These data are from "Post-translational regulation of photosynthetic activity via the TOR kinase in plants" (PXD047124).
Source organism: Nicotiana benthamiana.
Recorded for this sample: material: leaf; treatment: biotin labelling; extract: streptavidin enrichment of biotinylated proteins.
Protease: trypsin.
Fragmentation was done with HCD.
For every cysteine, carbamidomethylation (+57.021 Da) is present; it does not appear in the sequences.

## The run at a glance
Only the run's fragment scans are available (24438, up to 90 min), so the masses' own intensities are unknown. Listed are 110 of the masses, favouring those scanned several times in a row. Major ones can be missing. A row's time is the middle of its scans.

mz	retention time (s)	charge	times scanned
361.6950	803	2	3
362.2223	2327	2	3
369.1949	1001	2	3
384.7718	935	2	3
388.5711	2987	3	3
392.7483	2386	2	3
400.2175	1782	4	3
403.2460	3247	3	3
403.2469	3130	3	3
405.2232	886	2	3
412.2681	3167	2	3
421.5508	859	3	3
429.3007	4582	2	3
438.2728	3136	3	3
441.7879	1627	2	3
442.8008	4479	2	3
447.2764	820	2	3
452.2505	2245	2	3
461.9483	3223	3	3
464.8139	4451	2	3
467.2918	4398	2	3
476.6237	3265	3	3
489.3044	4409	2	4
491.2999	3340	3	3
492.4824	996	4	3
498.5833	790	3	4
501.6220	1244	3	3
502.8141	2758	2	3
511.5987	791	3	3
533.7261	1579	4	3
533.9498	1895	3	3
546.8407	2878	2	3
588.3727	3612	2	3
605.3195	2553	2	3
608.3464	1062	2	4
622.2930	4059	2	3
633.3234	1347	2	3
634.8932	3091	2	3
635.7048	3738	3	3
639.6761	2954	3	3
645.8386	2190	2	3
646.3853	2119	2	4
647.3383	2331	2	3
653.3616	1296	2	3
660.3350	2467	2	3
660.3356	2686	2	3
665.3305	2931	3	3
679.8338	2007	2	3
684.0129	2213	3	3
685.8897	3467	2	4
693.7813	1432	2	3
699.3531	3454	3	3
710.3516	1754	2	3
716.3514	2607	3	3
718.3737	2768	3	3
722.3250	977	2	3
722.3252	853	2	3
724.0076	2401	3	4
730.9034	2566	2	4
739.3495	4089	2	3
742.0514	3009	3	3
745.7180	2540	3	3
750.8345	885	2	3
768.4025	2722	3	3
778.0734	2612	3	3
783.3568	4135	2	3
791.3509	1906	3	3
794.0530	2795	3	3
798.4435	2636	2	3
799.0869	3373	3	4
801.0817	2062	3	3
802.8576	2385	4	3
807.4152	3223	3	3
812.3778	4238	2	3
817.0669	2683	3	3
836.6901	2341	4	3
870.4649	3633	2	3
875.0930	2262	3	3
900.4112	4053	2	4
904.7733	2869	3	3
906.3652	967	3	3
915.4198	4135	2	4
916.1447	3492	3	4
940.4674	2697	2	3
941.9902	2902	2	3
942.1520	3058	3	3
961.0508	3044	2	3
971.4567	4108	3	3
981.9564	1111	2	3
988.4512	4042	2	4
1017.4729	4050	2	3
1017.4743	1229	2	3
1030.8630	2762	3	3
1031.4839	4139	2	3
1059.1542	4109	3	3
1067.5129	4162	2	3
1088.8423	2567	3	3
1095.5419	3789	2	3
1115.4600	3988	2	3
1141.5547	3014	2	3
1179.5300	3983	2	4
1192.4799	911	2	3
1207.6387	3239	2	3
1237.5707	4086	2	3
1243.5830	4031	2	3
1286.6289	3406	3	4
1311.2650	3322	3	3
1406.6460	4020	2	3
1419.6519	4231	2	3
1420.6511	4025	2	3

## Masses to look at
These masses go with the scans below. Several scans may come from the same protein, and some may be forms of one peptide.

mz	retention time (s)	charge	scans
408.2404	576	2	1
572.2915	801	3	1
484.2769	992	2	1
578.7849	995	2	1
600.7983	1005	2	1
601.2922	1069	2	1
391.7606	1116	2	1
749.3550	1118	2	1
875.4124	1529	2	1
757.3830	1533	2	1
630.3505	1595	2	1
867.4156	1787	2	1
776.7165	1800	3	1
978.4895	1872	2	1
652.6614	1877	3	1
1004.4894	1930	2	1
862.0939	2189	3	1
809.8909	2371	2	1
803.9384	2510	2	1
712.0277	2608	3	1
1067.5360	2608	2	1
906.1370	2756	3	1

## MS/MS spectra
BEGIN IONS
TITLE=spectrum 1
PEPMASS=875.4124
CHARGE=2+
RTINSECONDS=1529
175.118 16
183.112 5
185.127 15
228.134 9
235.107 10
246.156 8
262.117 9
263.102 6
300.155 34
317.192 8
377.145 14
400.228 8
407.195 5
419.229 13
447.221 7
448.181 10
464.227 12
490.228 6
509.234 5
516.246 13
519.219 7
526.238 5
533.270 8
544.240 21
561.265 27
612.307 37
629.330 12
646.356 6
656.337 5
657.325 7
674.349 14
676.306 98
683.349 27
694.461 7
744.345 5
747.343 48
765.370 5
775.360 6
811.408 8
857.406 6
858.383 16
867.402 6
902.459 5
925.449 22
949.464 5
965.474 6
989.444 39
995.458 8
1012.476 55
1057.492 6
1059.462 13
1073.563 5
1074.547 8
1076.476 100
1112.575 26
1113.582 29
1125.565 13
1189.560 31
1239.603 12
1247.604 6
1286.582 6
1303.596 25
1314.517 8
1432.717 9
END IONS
Interpretation: IADFNLSNQAPDM[+15.9949]AAR, 99%
Explained peaks: 175.118 = y1, 246.156 = y2, 317.192 = y3, 464.227 = y4, 676.306 = y6, 747.343 = y7, 989.444 = y9, 1076.476 = y10, 1189.560 = y11, 1303.596 = y12, 185.127 = b2, 300.155 = b3, 447.221 = b4, 561.265 = b5, 674.349 = b6, 400.228 = y4-CH4SO, 612.307 = y6-CH4SO, 683.349 = y7-CH4SO, 811.408 = y8-CH4SO, 925.449 = y9-CH4SO, 1012.476 = y10-CH4SO, 1125.565 = y11-CH4SO, 1239.603 = y12-CH4SO, 544.240 = b5-NH3, 656.337 = b6-H2O, 657.325 = b6-NH3, 857.406 = b8-H2O, 1057.492 = b10-NH3, 419.229 = a4, 533.270 = a5, 646.356 = a6, 228.134 = int NL, 235.107 = int DF-CO, 262.117 = int FN, 263.102 = int DF, 377.145 = int DFN, 448.181 = int ADFN, 490.228 = int DFNL

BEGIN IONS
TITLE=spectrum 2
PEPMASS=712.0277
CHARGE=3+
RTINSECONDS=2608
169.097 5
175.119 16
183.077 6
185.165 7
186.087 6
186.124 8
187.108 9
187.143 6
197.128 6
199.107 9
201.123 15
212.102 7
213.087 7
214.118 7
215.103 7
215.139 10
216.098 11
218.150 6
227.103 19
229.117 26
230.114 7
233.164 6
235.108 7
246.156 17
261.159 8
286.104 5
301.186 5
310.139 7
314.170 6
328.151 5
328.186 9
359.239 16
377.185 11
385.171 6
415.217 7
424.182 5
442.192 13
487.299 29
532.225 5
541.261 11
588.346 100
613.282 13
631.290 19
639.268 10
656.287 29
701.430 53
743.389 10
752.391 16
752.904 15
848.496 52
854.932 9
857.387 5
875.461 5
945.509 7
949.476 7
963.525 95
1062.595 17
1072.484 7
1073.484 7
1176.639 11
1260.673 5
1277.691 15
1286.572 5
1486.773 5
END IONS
Interpretation: LDVSSEPETNVDFLTQLAR, 99%
Explained peaks: 175.119 = y1, 246.156 = y2, 359.239 = y3, 487.299 = y4, 588.346 = y5, 701.430 = y6, 848.496 = y7, 963.525 = y8, 1062.595 = y9, 1176.639 = y10, 1277.691 = y11, 752.391 = y13²⁺, 229.117 = b2, 328.186 = b3, 415.217 = b4, 631.290 = b6, 857.387 = b8, 1072.484 = b10, 1286.572 = b12, 945.509 = y8-H2O, 743.389 = y13-H2O²⁺, 613.282 = b6-H2O, 201.123 = a2, 169.097 = int VS-H2O, 186.124 = int NV-CO, 187.108 = int VS, 187.143 = int LT-CO, 197.128 = int LT-H2O, 199.107 = int EP-CO, 212.102 = int TQ-H2O, 214.118 = int NV, 215.103 = int DV, 215.139 = int LT, 216.098 = int TN, 227.103 = int EP, 230.114 = int TQ, 233.164 = int FL-CO, 261.159 = int FL, 310.139 = int PET-H2O, 328.151 = int PET, 442.192 = int PETN, 541.261 = int PETNV, 656.287 = int PETNVD, 1073.484 = b10 isotope

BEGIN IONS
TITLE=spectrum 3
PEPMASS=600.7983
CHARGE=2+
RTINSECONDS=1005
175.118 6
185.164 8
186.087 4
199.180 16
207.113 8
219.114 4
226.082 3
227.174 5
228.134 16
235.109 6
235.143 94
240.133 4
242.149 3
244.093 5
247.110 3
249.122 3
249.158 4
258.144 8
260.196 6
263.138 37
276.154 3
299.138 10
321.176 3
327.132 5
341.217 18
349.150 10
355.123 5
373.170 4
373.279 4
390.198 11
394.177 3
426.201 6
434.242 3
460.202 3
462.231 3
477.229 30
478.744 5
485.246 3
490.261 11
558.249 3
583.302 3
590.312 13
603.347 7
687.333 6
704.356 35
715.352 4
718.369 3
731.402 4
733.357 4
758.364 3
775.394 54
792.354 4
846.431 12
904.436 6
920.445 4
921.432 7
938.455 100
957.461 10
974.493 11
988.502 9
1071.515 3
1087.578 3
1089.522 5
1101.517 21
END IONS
Interpretation: VYYANLSNEK, 99%
Explained peaks: 276.154 = y2, 390.198 = y3, 477.229 = y4, 590.312 = y5, 704.356 = y6, 775.394 = y7, 938.455 = y8, 1101.517 = y9, 263.138 = b2, 426.201 = b3, 258.144 = y2-H2O, 373.170 = y3-NH3, 460.202 = y4-NH3, 687.333 = y6-NH3, 758.364 = y7-NH3, 920.445 = y8-H2O, 921.432 = y8-NH3, 235.143 = a2, 186.087 = int AN, 207.113 = int YA-CO, 226.082 = int NE-H2O, 228.134 = int NL, 235.109 = int YA, 244.093 = int NE, 299.138 = int YY-CO, 327.132 = int YY, 349.150 = int YAN, 462.231 = int YANL
Apparently also in the isolation window: IVGNVDTNQLK, 2+, precursor 600.83. Ions: 260.196 = y2, 603.347 = y5, 718.369 = y6, 988.502 = y9, 1087.578 = y10

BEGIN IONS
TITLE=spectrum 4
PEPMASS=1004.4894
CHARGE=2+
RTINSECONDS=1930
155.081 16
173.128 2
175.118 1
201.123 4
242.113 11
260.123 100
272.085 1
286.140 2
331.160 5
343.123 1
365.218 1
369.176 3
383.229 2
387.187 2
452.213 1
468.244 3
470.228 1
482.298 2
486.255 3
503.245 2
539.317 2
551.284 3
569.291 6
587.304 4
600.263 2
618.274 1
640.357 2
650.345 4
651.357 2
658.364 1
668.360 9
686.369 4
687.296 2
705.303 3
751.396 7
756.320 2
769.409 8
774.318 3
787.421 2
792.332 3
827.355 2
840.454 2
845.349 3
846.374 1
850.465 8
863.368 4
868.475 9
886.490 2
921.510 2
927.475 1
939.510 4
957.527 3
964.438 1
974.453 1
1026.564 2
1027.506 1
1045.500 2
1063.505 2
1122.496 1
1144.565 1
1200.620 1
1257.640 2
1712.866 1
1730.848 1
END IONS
Interpretation: TVVGETVTVASSSGLSDSAPGS, 90%
Explained peaks: 260.123 = y3, 331.160 = y4, 964.438 = y11, 1122.496 = y13, 201.123 = b2, 486.255 = b5, 587.304 = b6, 686.369 = b7, 787.421 = b8, 886.490 = b9, 957.527 = b10, 242.113 = y3-H2O, 468.244 = b5-H2O, 569.291 = b6-H2O, 668.360 = b7-H2O, 769.409 = b8-H2O, 868.475 = b9-H2O, 939.510 = b10-H2O, 1026.564 = b11-H2O, 1200.620 = b13-H2O, 1257.640 = b14-H2O, 1730.848 = b19-H2O, 173.128 = a2, 155.081 = int PG, 286.140 = int VGE, 387.187 = int VGET

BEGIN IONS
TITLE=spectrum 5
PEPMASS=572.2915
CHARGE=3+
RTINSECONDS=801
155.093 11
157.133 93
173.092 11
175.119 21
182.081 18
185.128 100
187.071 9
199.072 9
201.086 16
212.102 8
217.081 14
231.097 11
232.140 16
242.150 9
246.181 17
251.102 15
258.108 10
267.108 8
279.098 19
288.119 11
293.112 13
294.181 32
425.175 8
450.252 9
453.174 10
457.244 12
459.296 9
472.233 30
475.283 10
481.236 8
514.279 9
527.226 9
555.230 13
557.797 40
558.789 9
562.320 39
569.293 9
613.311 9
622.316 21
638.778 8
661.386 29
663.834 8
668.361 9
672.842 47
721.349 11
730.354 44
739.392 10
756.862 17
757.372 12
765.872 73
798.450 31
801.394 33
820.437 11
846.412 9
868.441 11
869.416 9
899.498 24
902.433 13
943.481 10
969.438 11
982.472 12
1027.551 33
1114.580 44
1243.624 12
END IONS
Interpretation: LAADTESGATHVSTQVK, 99%
Explained peaks: 246.181 = y2, 475.283 = y4, 562.320 = y5, 661.386 = y6, 798.450 = y7, 899.498 = y8, 450.252 = y8²⁺, 1027.551 = y10, 514.279 = y10²⁺, 1114.580 = y11, 557.797 = y11²⁺, 1243.624 = y12, 622.316 = y12²⁺, 672.842 = y13²⁺, 730.354 = y14²⁺, 765.872 = y15²⁺, 801.394 = y16²⁺, 185.128 = b2, 613.311 = y12-H2O²⁺, 663.834 = y13-H2O²⁺, 721.349 = y14-H2O²⁺, 756.862 = y15-H2O²⁺, 157.133 = a2, 173.092 = int AT, 187.071 = int AD, 199.072 = int DT-H2O, 217.081 = int DT, 231.097 = int TE, 258.108 = int AAD, 288.119 = int ADT
Apparently also in the isolation window: YNEAVYSTAK, 2+, precursor 573.28. Ions: 569.293 = y5, 668.361 = y6, 739.392 = y7, 868.441 = y8

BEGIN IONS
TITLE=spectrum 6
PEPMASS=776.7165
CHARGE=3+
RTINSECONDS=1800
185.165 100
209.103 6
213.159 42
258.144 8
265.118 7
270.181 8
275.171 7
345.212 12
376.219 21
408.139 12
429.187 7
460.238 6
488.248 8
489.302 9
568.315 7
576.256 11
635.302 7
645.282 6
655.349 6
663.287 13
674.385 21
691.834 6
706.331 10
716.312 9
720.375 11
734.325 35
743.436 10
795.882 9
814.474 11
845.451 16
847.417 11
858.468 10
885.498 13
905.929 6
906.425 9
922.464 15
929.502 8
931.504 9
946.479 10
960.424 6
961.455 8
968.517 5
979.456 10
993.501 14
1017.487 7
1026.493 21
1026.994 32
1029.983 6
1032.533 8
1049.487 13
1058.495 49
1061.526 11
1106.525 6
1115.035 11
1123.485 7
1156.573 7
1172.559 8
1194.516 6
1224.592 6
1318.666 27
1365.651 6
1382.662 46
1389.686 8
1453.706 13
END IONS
Interpretation: VLGTFGYHAPEYAM[+15.9949]TGQLTQK, 90% / VLGTFGYHAPEYAM[+15.9949]TGQITQK, 10%
The sequence fits with Ile and with Leu.
Explained peaks (best match): 275.171 = y2, 376.219 = y3, 489.302 = y4, 674.385 = y6, 922.464 = y8, 993.501 = y9, 1156.573 = y10, 1382.662 = y12, 691.834 = y12²⁺, 1453.706 = y13, 795.882 = y14²⁺, 905.929 = y16²⁺, 979.456 = y17²⁺, 1029.983 = y18²⁺, 1058.495 = y19²⁺, 1115.035 = y20²⁺, 213.159 = b2, 270.181 = b3, 946.479 = b9, 258.144 = y2-NH3, 858.468 = y8-CH4SO, 929.502 = y9-CH4SO, 488.248 = y9-H2O²⁺, 1318.666 = y12-CH4SO, 1026.493 = y19-CH4SO²⁺, 1049.487 = y19-H2O²⁺, 1106.525 = y20-NH3²⁺, 720.375 = b7-H2O, 185.165 = a2, 209.103 = int HA, 429.187 = int GYHA, 906.425 = y16²⁺ isotope, 1026.994 = y19-CH4SO²⁺ isotope

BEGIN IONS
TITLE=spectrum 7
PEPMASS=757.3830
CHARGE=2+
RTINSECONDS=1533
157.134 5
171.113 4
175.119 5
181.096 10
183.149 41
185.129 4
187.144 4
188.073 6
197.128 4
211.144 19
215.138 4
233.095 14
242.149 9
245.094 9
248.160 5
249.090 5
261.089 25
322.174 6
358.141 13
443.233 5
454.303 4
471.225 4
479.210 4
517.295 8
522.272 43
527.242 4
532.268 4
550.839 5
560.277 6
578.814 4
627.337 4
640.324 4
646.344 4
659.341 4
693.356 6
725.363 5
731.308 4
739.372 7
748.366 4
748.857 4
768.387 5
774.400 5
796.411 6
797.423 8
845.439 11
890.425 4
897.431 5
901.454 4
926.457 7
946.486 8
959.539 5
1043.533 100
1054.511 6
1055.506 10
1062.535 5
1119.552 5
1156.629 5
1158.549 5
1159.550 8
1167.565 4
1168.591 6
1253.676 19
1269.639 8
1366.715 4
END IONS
Interpretation: MEPLPTAQELQEK, 99%
Explained peaks: 517.295 = y4, 646.344 = y5, 774.400 = y6, 845.439 = y7, 946.486 = y8, 1043.533 = y9, 522.272 = y9²⁺, 1156.629 = y10, 578.814 = y10²⁺, 1253.676 = y11, 627.337 = y11²⁺, 261.089 = b2, 358.141 = b3, 471.225 = b4, 233.095 = a2, 443.233 = a4, 748.366 = parent-H2O²⁺, 748.857 = parent-NH3²⁺, 183.149 = int PL-CO, 211.144 = int PL, 242.149 = int LQ, 527.242 = int PTAQE

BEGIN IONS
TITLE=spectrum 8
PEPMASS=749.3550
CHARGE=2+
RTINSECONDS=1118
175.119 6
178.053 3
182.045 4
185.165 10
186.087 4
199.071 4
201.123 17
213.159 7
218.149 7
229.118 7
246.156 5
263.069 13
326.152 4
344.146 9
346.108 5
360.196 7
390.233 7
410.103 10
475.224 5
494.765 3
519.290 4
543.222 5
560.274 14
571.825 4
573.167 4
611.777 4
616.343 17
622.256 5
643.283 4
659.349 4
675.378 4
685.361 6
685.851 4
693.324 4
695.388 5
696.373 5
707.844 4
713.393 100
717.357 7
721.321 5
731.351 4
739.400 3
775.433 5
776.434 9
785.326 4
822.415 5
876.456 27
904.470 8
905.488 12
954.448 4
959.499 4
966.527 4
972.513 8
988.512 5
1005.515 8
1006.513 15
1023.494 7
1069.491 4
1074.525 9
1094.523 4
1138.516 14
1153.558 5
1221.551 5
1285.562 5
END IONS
Interpretation: LVM[+15.9949]DM[+15.9949]YPPGTSVR, 99%
Explained peaks: 175.119 = y1, 519.290 = y5, 616.343 = y6, 713.393 = y7, 876.456 = y8, 1023.494 = y9, 1138.516 = y10, 1285.562 = y11, 643.283 = y11²⁺, 213.159 = b2, 360.196 = b3, 475.224 = b4, 622.256 = b5, 785.326 = b6, 695.388 = y7-H2O, 696.373 = y7-NH3, 959.499 = y9-CH4SO, 1074.525 = y10-CH4SO, 721.321 = b6-CH4SO, 185.165 = a2, 717.357 = parent-CH4SO²⁺, 263.069 = int M[+15.9949]D, 410.103 = int M[+15.9949]DM[+15.9949], 573.167 = int M[+15.9949]DM[+15.9949]Y

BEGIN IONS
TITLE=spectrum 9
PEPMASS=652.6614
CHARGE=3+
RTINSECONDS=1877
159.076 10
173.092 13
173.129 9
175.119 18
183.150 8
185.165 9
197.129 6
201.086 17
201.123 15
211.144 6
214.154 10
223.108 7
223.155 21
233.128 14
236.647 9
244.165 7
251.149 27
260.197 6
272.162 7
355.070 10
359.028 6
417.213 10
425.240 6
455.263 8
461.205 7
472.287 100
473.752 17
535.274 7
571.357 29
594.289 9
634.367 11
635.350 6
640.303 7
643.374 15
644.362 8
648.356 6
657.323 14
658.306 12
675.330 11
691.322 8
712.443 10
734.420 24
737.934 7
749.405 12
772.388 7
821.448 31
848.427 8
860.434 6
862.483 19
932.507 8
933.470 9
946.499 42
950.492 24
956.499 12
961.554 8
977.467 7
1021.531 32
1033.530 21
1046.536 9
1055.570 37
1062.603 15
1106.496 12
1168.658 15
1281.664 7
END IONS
Interpretation: TGTSTLNPYAESYVPISR, 99%
Explained peaks: 175.119 = y1, 472.287 = y4, 236.647 = y4²⁺, 571.357 = y5, 734.420 = y6, 821.448 = y7, 950.492 = y8, 1021.531 = y9, 159.076 = b2, 675.330 = b7, 772.388 = b8, 455.263 = y4-NH3, 933.470 = y8-NH3, 657.323 = b7-H2O, 658.306 = b7-NH3, 461.205 = int PYAE

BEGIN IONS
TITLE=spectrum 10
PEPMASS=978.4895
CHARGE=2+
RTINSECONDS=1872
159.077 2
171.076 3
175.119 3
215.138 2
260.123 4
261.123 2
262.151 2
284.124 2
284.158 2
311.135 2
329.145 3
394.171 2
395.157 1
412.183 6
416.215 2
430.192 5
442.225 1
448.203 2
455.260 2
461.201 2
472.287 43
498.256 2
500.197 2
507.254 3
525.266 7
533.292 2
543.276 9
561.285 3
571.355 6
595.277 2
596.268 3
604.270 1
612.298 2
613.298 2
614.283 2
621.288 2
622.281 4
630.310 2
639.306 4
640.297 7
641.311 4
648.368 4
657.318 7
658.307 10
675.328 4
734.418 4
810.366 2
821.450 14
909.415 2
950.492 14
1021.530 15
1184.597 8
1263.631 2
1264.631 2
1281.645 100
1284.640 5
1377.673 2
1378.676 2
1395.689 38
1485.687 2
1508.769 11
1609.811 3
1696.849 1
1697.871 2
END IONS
The same neutral mass as scan 9, in a different charge state and at about the same time. Recurring here: scan 9's b7, y1, y4, y5, y6, y7, y8 and y9.
Interpretation: TGTSTLNPYAESYVPISR, 99%
Explained peaks: 175.119 = y1, 262.151 = y2, 472.287 = y4, 571.355 = y5, 734.418 = y6, 821.450 = y7, 950.492 = y8, 1021.530 = y9, 1184.597 = y10, 1281.645 = y11, 1395.689 = y12, 1508.769 = y13, 1609.811 = y14, 1696.849 = y15, 159.077 = b2, 260.123 = b3, 448.203 = b5, 561.285 = b6, 675.328 = b7, 455.260 = y4-NH3, 1263.631 = y11-H2O, 1377.673 = y12-H2O, 329.145 = b4-H2O, 430.192 = b5-H2O, 543.276 = b6-H2O, 657.318 = b7-H2O, 658.307 = b7-NH3, 533.292 = a6, 215.138 = int TL, 261.123 = int PY, 416.215 = int STLN, 461.201 = int PYAE, 1264.631 = y11-H2O isotope, 1378.676 = y12-H2O isotope

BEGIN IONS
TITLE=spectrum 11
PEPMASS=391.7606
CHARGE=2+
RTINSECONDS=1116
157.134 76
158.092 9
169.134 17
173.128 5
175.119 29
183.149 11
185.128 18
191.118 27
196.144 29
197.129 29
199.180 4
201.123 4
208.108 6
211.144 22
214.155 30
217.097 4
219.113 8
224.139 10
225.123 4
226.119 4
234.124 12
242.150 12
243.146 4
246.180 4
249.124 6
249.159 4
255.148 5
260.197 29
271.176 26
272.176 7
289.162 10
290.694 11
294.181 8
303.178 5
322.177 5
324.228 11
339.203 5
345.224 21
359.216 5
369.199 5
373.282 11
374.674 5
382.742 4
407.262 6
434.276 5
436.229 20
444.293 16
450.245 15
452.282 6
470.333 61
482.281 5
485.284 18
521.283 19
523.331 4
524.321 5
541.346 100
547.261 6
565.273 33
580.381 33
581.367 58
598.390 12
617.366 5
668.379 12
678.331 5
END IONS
Interpretation: ALQPLLK, 98%
Explained peaks: 260.197 = y2, 373.282 = y3, 470.333 = y4, 598.390 = y5, 185.128 = b2, 581.367 = y5-NH3, 157.134 = a2, 324.228 = int PLL, 339.203 = int LQP

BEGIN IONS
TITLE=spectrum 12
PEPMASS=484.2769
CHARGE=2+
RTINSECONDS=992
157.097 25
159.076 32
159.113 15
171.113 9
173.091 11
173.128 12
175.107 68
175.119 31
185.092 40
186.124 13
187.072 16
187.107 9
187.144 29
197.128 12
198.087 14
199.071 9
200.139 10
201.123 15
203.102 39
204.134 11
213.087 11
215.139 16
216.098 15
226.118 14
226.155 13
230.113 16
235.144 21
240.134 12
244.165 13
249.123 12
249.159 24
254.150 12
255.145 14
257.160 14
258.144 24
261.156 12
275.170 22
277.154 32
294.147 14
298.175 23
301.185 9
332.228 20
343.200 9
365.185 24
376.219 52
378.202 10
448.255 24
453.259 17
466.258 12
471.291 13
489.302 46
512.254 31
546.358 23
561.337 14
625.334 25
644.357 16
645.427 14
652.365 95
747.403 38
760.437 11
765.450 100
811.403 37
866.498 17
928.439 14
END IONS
Interpretation: TTLYLTQK, 99%
Explained peaks: 275.170 = y2, 376.219 = y3, 489.302 = y4, 652.365 = y5, 765.450 = y6, 866.498 = y7, 203.102 = b2, 257.160 = y2-H2O, 258.144 = y2-NH3, 471.291 = y4-H2O, 185.092 = b2-H2O, 298.175 = b3-H2O, 175.107 = a2, 343.200 = int LTQ, 378.202 = int TLY
Apparently also in the isolation window: GTGELFAM[+15.9949]K, 2+, precursor 485.24. Ions: 159.076 = b2, 216.098 = b3, 294.147 = y2, 365.185 = y3, 512.254 = y4, 625.334 = y5, 811.403 = y7

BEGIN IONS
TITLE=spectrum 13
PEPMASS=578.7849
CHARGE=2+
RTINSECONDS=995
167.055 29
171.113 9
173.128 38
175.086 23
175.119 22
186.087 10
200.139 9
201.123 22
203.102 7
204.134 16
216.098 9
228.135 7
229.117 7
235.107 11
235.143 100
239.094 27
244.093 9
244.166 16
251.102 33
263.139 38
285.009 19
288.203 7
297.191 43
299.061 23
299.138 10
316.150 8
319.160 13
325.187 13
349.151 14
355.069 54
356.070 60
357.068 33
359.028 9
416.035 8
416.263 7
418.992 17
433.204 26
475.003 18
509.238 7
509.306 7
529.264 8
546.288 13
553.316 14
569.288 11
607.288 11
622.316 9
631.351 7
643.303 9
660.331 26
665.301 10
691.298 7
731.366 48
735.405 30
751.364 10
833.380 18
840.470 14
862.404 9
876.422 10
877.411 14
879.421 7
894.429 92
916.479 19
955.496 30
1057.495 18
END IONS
Interpretation: VYYANLNN[+0.9840]GK, 98%
Explained peaks: 204.134 = y2, 319.160 = y3, 433.204 = y4, 546.288 = y5, 660.331 = y6, 731.366 = y7, 894.429 = y8, 1057.495 = y9, 263.139 = b2, 529.264 = y5-NH3, 643.303 = y6-NH3, 877.411 = y8-NH3, 235.143 = a2, 349.151 = int YAN

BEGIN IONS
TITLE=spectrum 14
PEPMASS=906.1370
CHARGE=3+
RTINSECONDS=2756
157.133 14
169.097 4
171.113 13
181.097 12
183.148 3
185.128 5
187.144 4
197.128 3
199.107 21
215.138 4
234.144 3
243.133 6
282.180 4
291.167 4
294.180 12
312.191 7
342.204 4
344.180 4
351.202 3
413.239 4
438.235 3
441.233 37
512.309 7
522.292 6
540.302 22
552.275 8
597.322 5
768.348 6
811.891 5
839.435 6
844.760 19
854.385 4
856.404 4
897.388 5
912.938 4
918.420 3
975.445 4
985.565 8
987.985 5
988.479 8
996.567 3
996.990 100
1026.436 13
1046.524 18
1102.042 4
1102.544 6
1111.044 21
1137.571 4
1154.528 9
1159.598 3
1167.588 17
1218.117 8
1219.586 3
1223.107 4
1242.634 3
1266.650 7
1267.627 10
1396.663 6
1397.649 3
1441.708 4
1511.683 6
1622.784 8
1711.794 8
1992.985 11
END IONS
Interpretation: AIPTIEVPALSLDELKEETDNFGSK, 99%
Explained peaks: 234.144 = y2, 291.167 = y3, 438.235 = y4, 552.275 = y5, 768.348 = y7, 897.388 = y8, 1026.436 = y9, 1154.528 = y10, 1267.627 = y11, 1396.663 = y12, 1511.683 = y13, 1711.794 = y15, 856.404 = y15²⁺, 912.938 = y16²⁺, 1992.985 = y18, 996.990 = y18²⁺, 1046.524 = y19²⁺, 1111.044 = y20²⁺, 1167.588 = y21²⁺, 1218.117 = y22²⁺, 1266.650 = y23²⁺, 844.760 = y23³⁺, 185.128 = b2, 282.180 = b3, 987.985 = y18-H2O²⁺, 988.479 = y18-NH3²⁺, 1102.042 = y20-H2O²⁺, 1102.544 = y20-NH3²⁺, 157.133 = a2, 169.097 = int PA, 171.113 = int PT-CO, 181.097 = int PT-H2O, 187.144 = int TI-CO, 197.128 = int VP, 199.107 = int PT, 215.138 = int TI, 243.133 = int IE, 294.180 = int IPT-H2O, 312.191 = int IPT, 342.204 = int IEV, 344.180 = int TIE, 441.233 = int PTIE, 540.302 = int PTIEV, 597.322 = int PALSLD

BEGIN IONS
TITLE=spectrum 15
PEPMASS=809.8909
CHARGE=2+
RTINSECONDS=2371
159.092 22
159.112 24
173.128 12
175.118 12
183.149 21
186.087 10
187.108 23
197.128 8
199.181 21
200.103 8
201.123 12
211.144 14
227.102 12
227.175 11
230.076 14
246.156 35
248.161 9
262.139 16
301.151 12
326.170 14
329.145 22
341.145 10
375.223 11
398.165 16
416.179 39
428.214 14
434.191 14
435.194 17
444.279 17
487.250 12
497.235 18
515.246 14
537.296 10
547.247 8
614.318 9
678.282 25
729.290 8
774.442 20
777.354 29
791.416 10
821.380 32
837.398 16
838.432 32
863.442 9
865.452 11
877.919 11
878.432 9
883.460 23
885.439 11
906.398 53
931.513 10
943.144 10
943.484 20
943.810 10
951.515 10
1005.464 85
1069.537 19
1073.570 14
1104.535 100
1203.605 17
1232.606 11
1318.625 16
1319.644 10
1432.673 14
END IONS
Interpretation: SVNDVVVEVMEGDAR, 99%
Explained peaks: 175.118 = y1, 246.156 = y2, 547.247 = y5, 678.282 = y6, 777.354 = y7, 906.398 = y8, 1005.464 = y9, 1104.535 = y10, 1203.605 = y11, 1318.625 = y12, 1432.673 = y13, 187.108 = b2, 301.151 = b3, 416.179 = b4, 515.246 = b5, 614.318 = b6, 398.165 = b4-H2O, 497.235 = b5-H2O, 159.112 = a2, 487.250 = a5, 230.076 = int ND, 329.145 = int VND, 428.214 = int VNDV

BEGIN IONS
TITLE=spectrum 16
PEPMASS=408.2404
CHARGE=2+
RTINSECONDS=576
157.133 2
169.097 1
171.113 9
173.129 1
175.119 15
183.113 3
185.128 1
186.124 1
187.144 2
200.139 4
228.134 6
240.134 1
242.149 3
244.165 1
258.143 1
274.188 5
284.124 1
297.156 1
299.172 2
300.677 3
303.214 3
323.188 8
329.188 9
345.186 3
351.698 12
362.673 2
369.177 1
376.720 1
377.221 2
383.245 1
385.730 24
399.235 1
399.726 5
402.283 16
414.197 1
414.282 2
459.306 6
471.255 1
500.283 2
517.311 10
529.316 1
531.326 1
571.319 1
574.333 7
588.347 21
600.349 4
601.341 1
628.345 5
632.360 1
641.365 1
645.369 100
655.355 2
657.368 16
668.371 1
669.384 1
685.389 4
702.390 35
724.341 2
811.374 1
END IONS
Interpretation: INGEVKR, 99%
Explained peaks: 175.119 = y1, 303.214 = y2, 402.283 = y3, 531.326 = y4, 588.347 = y5, 702.390 = y6, 351.698 = y6²⁺, 228.134 = b2, 414.197 = b4, 641.365 = b6, 571.319 = y5-NH3, 200.139 = a2, 399.235 = parent-H2O²⁺, 399.726 = parent-NH3²⁺

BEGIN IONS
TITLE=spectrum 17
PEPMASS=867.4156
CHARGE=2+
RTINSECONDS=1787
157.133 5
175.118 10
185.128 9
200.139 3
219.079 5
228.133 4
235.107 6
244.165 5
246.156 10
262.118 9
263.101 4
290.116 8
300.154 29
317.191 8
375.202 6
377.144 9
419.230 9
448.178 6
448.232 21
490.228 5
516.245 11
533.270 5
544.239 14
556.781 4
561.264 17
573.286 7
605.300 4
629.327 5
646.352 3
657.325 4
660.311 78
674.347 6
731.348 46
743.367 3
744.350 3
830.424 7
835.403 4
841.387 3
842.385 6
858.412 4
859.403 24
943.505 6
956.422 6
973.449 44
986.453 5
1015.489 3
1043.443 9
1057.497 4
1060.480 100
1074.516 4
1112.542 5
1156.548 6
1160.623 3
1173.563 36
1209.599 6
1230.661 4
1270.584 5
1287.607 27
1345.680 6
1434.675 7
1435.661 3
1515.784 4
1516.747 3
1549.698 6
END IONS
Against scan 1, this peptide measures about 15.99 Da lighter. Recurring here: scan 1's b2, b3, b5, b6, y1, y2 and y3. Shifted by that mass: scan 1's y4 to 448.232, y6 to 660.311, y7 to 731.348, y9 to 973.449, y10 to 1060.480.
Interpretation: IADFNLSNQAPDMAAR, 99%
Explained peaks: 175.118 = y1, 246.156 = y2, 317.191 = y3, 448.232 = y4, 660.311 = y6, 731.348 = y7, 859.403 = y8, 973.449 = y9, 1060.480 = y10, 1173.563 = y11, 1287.607 = y12, 1434.675 = y13, 1549.698 = y14, 185.128 = b2, 300.154 = b3, 561.264 = b5, 674.347 = b6, 1074.516 = b10, 842.385 = y8-NH3, 956.422 = y9-NH3, 1270.584 = y12-NH3, 544.239 = b5-NH3, 657.325 = b6-NH3, 743.367 = b7-H2O, 744.350 = b7-NH3, 986.453 = b9-NH3, 1057.497 = b10-NH3, 157.133 = a2, 533.270 = a5, 646.352 = a6, 858.412 = parent-H2O²⁺, 200.139 = int NL-CO, 228.133 = int NL, 235.107 = int DF-CO, 262.118 = int FN, 263.101 = int DF, 375.202 = int FNL, 377.144 = int DFN, 448.178 = int ADFN, 490.228 = int DFNL
Apparently also in the isolation window: AM[+15.9949]AVDTSVLGLSPEEAK, 2+, precursor 867.43. Ions: 219.079 = b2, 290.116 = b3, 573.286 = y5, 830.424 = y8, 943.505 = y9, 1230.661 = y12, 1345.680 = y13, 1515.784 = y15

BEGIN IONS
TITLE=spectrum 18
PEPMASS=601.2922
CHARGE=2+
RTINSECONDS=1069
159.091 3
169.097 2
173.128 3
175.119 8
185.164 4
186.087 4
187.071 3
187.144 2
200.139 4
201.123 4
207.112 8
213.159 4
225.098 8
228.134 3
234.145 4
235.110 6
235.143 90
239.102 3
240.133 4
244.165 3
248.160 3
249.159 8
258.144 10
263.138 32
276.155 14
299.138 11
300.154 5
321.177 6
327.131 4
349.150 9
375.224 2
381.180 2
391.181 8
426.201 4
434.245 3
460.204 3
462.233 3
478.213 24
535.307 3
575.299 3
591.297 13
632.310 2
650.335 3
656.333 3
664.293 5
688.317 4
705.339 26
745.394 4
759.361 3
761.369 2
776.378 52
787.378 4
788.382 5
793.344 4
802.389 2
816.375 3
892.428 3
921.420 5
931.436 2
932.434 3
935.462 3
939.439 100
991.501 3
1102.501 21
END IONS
Compared with scan 3, the neutral mass is about 0.99 Da heavier. Shared peaks include scan 3's b2, b3 and y2. Shifted by that mass: scan 3's y3 to 391.181, y4 to 478.213, y5 to 591.297, y6 to 705.339, y7 to 776.378.
Interpretation: VYYANLSN[+0.9840]EK, 99%
Explained peaks: 276.155 = y2, 391.181 = y3, 478.213 = y4, 591.297 = y5, 705.339 = y6, 776.378 = y7, 939.439 = y8, 1102.501 = y9, 263.138 = b2, 426.201 = b3, 258.144 = y2-H2O, 460.204 = y4-H2O, 688.317 = y6-NH3, 921.420 = y8-H2O, 235.143 = a2, 173.128 = int LS-CO, 186.087 = int AN, 200.139 = int NL-CO, 201.123 = int LS, 228.134 = int NL, 299.138 = int YY-CO, 327.131 = int YY, 349.150 = int YAN, 462.233 = int YANL

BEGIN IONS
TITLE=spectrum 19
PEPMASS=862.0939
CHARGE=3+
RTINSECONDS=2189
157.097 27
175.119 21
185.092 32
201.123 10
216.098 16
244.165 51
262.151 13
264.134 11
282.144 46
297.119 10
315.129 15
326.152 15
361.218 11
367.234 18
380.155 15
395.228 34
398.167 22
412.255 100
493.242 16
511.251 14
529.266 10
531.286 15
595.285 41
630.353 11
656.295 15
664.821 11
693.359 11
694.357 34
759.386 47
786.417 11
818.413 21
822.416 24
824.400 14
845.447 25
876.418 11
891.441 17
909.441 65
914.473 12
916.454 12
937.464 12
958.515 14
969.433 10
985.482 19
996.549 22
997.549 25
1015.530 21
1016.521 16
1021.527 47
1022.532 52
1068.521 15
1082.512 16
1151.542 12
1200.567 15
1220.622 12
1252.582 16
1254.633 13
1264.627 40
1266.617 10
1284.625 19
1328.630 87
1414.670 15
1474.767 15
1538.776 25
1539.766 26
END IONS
Interpretation: KLDVSSEPETNVDFLSQVSM[+15.9949]VSR picked at isotope +1, 99%
Explained peaks: 175.119 = y1, 262.151 = y2, 361.218 = y3, 595.285 = y5, 694.357 = y6, 822.416 = y7, 909.441 = y8, 1022.532 = y9, 1284.625 = y11, 630.353 = b6, 759.386 = b7, 985.482 = b9, 493.242 = b9²⁺, 1200.567 = b11, 1414.670 = b13, 531.286 = y5-CH4SO, 845.447 = y8-CH4SO, 891.441 = y8-H2O, 1220.622 = y11-CH4SO, 1266.617 = y11-H2O, 1068.521 = b10-H2O

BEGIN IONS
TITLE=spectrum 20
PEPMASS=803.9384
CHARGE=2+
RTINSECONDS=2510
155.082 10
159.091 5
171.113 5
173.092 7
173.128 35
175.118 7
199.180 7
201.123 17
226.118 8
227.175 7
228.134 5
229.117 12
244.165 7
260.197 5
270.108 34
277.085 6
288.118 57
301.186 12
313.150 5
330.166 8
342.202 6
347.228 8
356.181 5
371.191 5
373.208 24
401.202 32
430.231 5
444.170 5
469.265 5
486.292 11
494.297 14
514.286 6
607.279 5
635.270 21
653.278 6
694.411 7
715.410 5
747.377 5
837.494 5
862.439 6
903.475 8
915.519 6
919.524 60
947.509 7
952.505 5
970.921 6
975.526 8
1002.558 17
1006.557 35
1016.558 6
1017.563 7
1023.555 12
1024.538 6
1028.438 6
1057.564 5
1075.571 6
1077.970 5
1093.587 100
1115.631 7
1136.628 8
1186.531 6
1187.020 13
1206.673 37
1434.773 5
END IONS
Interpretation: ATDLLSSPQSLFSLK, 99%
Explained peaks: 260.197 = y2, 347.228 = y3, 494.297 = y4, 694.411 = y6, 919.524 = y8, 1006.557 = y9, 1093.587 = y10, 1206.673 = y11, 1434.773 = y13, 173.092 = b2, 288.118 = b3, 401.202 = b4, 514.286 = b5, 1075.571 = y10-H2O, 155.082 = b2-H2O, 270.108 = b3-H2O, 373.208 = a4, 486.292 = a5, 173.128 = int LS-CO, 199.180 = int LL-CO, 201.123 = int LS, 226.118 = int PQ, 227.175 = int LL, 229.117 = int DL, 313.150 = int SPQ, 330.166 = int TDL, 342.202 = int DLL

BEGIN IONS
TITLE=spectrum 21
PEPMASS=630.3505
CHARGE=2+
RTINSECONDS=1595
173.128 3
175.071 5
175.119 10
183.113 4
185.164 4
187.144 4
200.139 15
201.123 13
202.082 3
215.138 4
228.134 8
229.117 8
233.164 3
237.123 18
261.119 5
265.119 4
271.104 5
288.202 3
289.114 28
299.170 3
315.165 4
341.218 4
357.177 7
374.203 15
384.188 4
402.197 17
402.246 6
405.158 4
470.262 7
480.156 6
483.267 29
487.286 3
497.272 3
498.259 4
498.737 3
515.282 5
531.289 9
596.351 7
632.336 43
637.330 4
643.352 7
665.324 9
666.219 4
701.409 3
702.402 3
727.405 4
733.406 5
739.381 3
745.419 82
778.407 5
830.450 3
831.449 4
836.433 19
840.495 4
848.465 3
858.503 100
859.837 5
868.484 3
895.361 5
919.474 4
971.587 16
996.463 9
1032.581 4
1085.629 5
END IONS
Interpretation: SSNILLTENLR, 99%
Explained peaks: 175.119 = y1, 288.202 = y2, 402.246 = y3, 531.289 = y4, 632.336 = y5, 745.419 = y6, 858.503 = y7, 971.587 = y8, 1085.629 = y9, 175.071 = b2, 289.114 = b3, 402.197 = b4, 515.282 = b5, 727.405 = y6-H2O, 840.495 = y7-H2O, 271.104 = b3-H2O, 384.188 = b4-H2O, 497.272 = b5-H2O, 498.259 = b5-NH3, 261.119 = a3, 374.203 = a4, 487.286 = a5, 187.144 = int LT-CO, 200.139 = int NI-CO, 202.082 = int SN, 215.138 = int LT, 228.134 = int NI, 315.165 = int SNI, 341.218 = int NIL, 357.177 = int ENL

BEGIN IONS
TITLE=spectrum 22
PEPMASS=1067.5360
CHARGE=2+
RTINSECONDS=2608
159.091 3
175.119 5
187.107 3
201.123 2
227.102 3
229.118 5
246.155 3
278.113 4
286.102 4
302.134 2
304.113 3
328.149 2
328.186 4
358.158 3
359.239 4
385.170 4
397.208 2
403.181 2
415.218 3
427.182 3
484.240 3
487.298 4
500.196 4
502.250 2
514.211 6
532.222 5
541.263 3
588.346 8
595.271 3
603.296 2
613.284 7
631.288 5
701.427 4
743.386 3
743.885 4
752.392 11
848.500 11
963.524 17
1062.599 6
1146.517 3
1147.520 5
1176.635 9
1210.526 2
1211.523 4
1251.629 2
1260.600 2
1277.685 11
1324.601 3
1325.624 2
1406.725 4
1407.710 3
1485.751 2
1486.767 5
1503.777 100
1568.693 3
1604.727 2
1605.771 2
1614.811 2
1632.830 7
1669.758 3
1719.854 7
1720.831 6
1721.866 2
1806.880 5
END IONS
The same neutral mass as scan 2, in a different charge state and at about the same time. Shared peaks include that scan's y5, y6, y7, y8, y9, y10, y11 and y13²⁺.
Interpretation: LDVSSEPETNVDFLTQLAR, 99%
Explained peaks: 175.119 = y1, 246.155 = y2, 359.239 = y3, 487.298 = y4, 588.346 = y5, 701.427 = y6, 848.500 = y7, 963.524 = y8, 1062.599 = y9, 1176.635 = y10, 1277.685 = y11, 1406.725 = y12, 1503.777 = y13, 752.392 = y13²⁺, 1632.830 = y14, 1719.854 = y15, 1806.880 = y16, 229.118 = b2, 328.186 = b3, 415.218 = b4, 502.250 = b5, 631.288 = b6, 743.386 = y13-H2O²⁺, 743.885 = y13-NH3²⁺, 1614.811 = y14-H2O, 397.208 = b4-H2O, 484.240 = b5-H2O, 613.284 = b6-H2O, 201.123 = a2, 603.296 = a6, 187.107 = int VS, 227.102 = int EP, 286.102 = int SSE-H2O, 302.134 = int DVS, 304.113 = int SSE, 328.149 = int PET, 403.181 = int VSSE, 541.263 = int PETNV

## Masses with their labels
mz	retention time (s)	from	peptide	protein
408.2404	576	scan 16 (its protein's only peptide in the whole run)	INGEVKR	Uncharacterized protein LOC104213382 (A0A1U7UYT4) (rests on one peptide)
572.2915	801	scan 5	LAADTESGATHVSTQVK	non-specific serine/threonine protein kinase (A0A1U7YIN4)
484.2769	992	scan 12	TTLYLTQK	dolichyl-diphosphooligosaccharide--protein glycotransferase (A0A1U7Y026)
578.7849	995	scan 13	VYYANLNN[+0.9840]GK	non-specific protein-tyrosine kinase (A0A1U7XR47)
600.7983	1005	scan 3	VYYANLSNEK	a variant or close relative of non-specific protein-tyrosine kinase (A0A1U7XR47)
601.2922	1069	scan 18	VYYANLSN[+0.9840]EK	a variant or close relative of non-specific protein-tyrosine kinase (A0A1U7XR47)
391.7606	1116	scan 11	ALQPLLK	non-specific protein-tyrosine kinase (A0A1U7XR47)
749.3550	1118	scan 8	LVM[+15.9949]DM[+15.9949]YPPGTSVR	S-acyltransferase (A0A1U7W4P9)
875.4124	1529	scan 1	IADFNLSNQAPDM[+15.9949]AAR	a variant or close relative of non-specific protein-tyrosine kinase (A0A1U7XR47)
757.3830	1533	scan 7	MEPLPTAQELQEK	S-acyltransferase (A0A1U7W4P9)
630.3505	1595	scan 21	SSNILLTENLR	non-specific serine/threonine protein kinase (A0A1U7YIN4)
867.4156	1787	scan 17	IADFNLSNQAPDMAAR	a variant or close relative of non-specific protein-tyrosine kinase (A0A1U7XR47)
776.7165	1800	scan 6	VLGTFGYHAPEYAM[+15.9949]TGQLTQK	non-specific protein-tyrosine kinase (A0A1U7XR47)
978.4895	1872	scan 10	TGTSTLNPYAESYVPISR	Polyadenylate-binding protein-interacting protein 6-like (A0A1U7YXA4)
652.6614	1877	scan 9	TGTSTLNPYAESYVPISR	Polyadenylate-binding protein-interacting protein 6-like (A0A1U7YXA4)
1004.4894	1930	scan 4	TVVGETVTVASSSGLSDSAPGS	Polyadenylate-binding protein-interacting protein 6-like (A0A1U7YXA4)
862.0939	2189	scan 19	KLDVSSEPETNVDFLSQVSM[+15.9949]VSR picked at isotope +1	non-specific protein-tyrosine kinase (A0A1U7XR47)
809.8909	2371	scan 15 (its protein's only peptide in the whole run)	SVNDVVVEVMEGDAR	Universal stress protein A-like protein (A0A1U7Y7A6) (rests on one peptide)
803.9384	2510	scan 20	ATDLLSSPQSLFSLK	dolichyl-diphosphooligosaccharide--protein glycotransferase (A0A1U7Y026)
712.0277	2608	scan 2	LDVSSEPETNVDFLTQLAR	a variant or close relative of non-specific protein-tyrosine kinase (A0A1U7XR47)
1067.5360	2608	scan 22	LDVSSEPETNVDFLTQLAR	a variant or close relative of non-specific protein-tyrosine kinase (A0A1U7XR47)
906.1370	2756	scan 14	AIPTIEVPALSLDELKEETDNFGSK	non-specific protein-tyrosine kinase (A0A1U7XR47)

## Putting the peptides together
- Scans 1, 2, 3, 6, 11, 13, 14, 17, 18, 19 and 22: 8 peptides of non-specific protein-tyrosine kinase (LOC104241303, A0A1U7XR47, Nicotiana sylvestris) or of its close relatives.
- Scans 4, 9 and 10: 2 peptides of Polyadenylate-binding protein-interacting protein 6-like (LOC104248754, A0A1U7YXA4, Nicotiana sylvestris). These scans cover residues 3-20 and 170-191 of its 191 residues.
- Scans 5 and 21: 2 peptides of non-specific serine/threonine protein kinase (LOC104248429, A0A1U7YIN4, Nicotiana sylvestris). These scans cover residues 266-276 and 287-303 of its 424 residues.
- Scans 7 and 8: 2 peptides of S-acyltransferase (LOC104223780, A0A1U7W4P9, Nicotiana sylvestris). These scans cover residues 147-159 and 316-328 of its 344 residues.
- Scans 12 and 20: 2 peptides of dolichyl-diphosphooligosaccharide--protein glycotransferase (LOC104239233, A0A1U7Y026, Nicotiana sylvestris). These scans cover residues 8-22 and 73-80 of its 729 residues.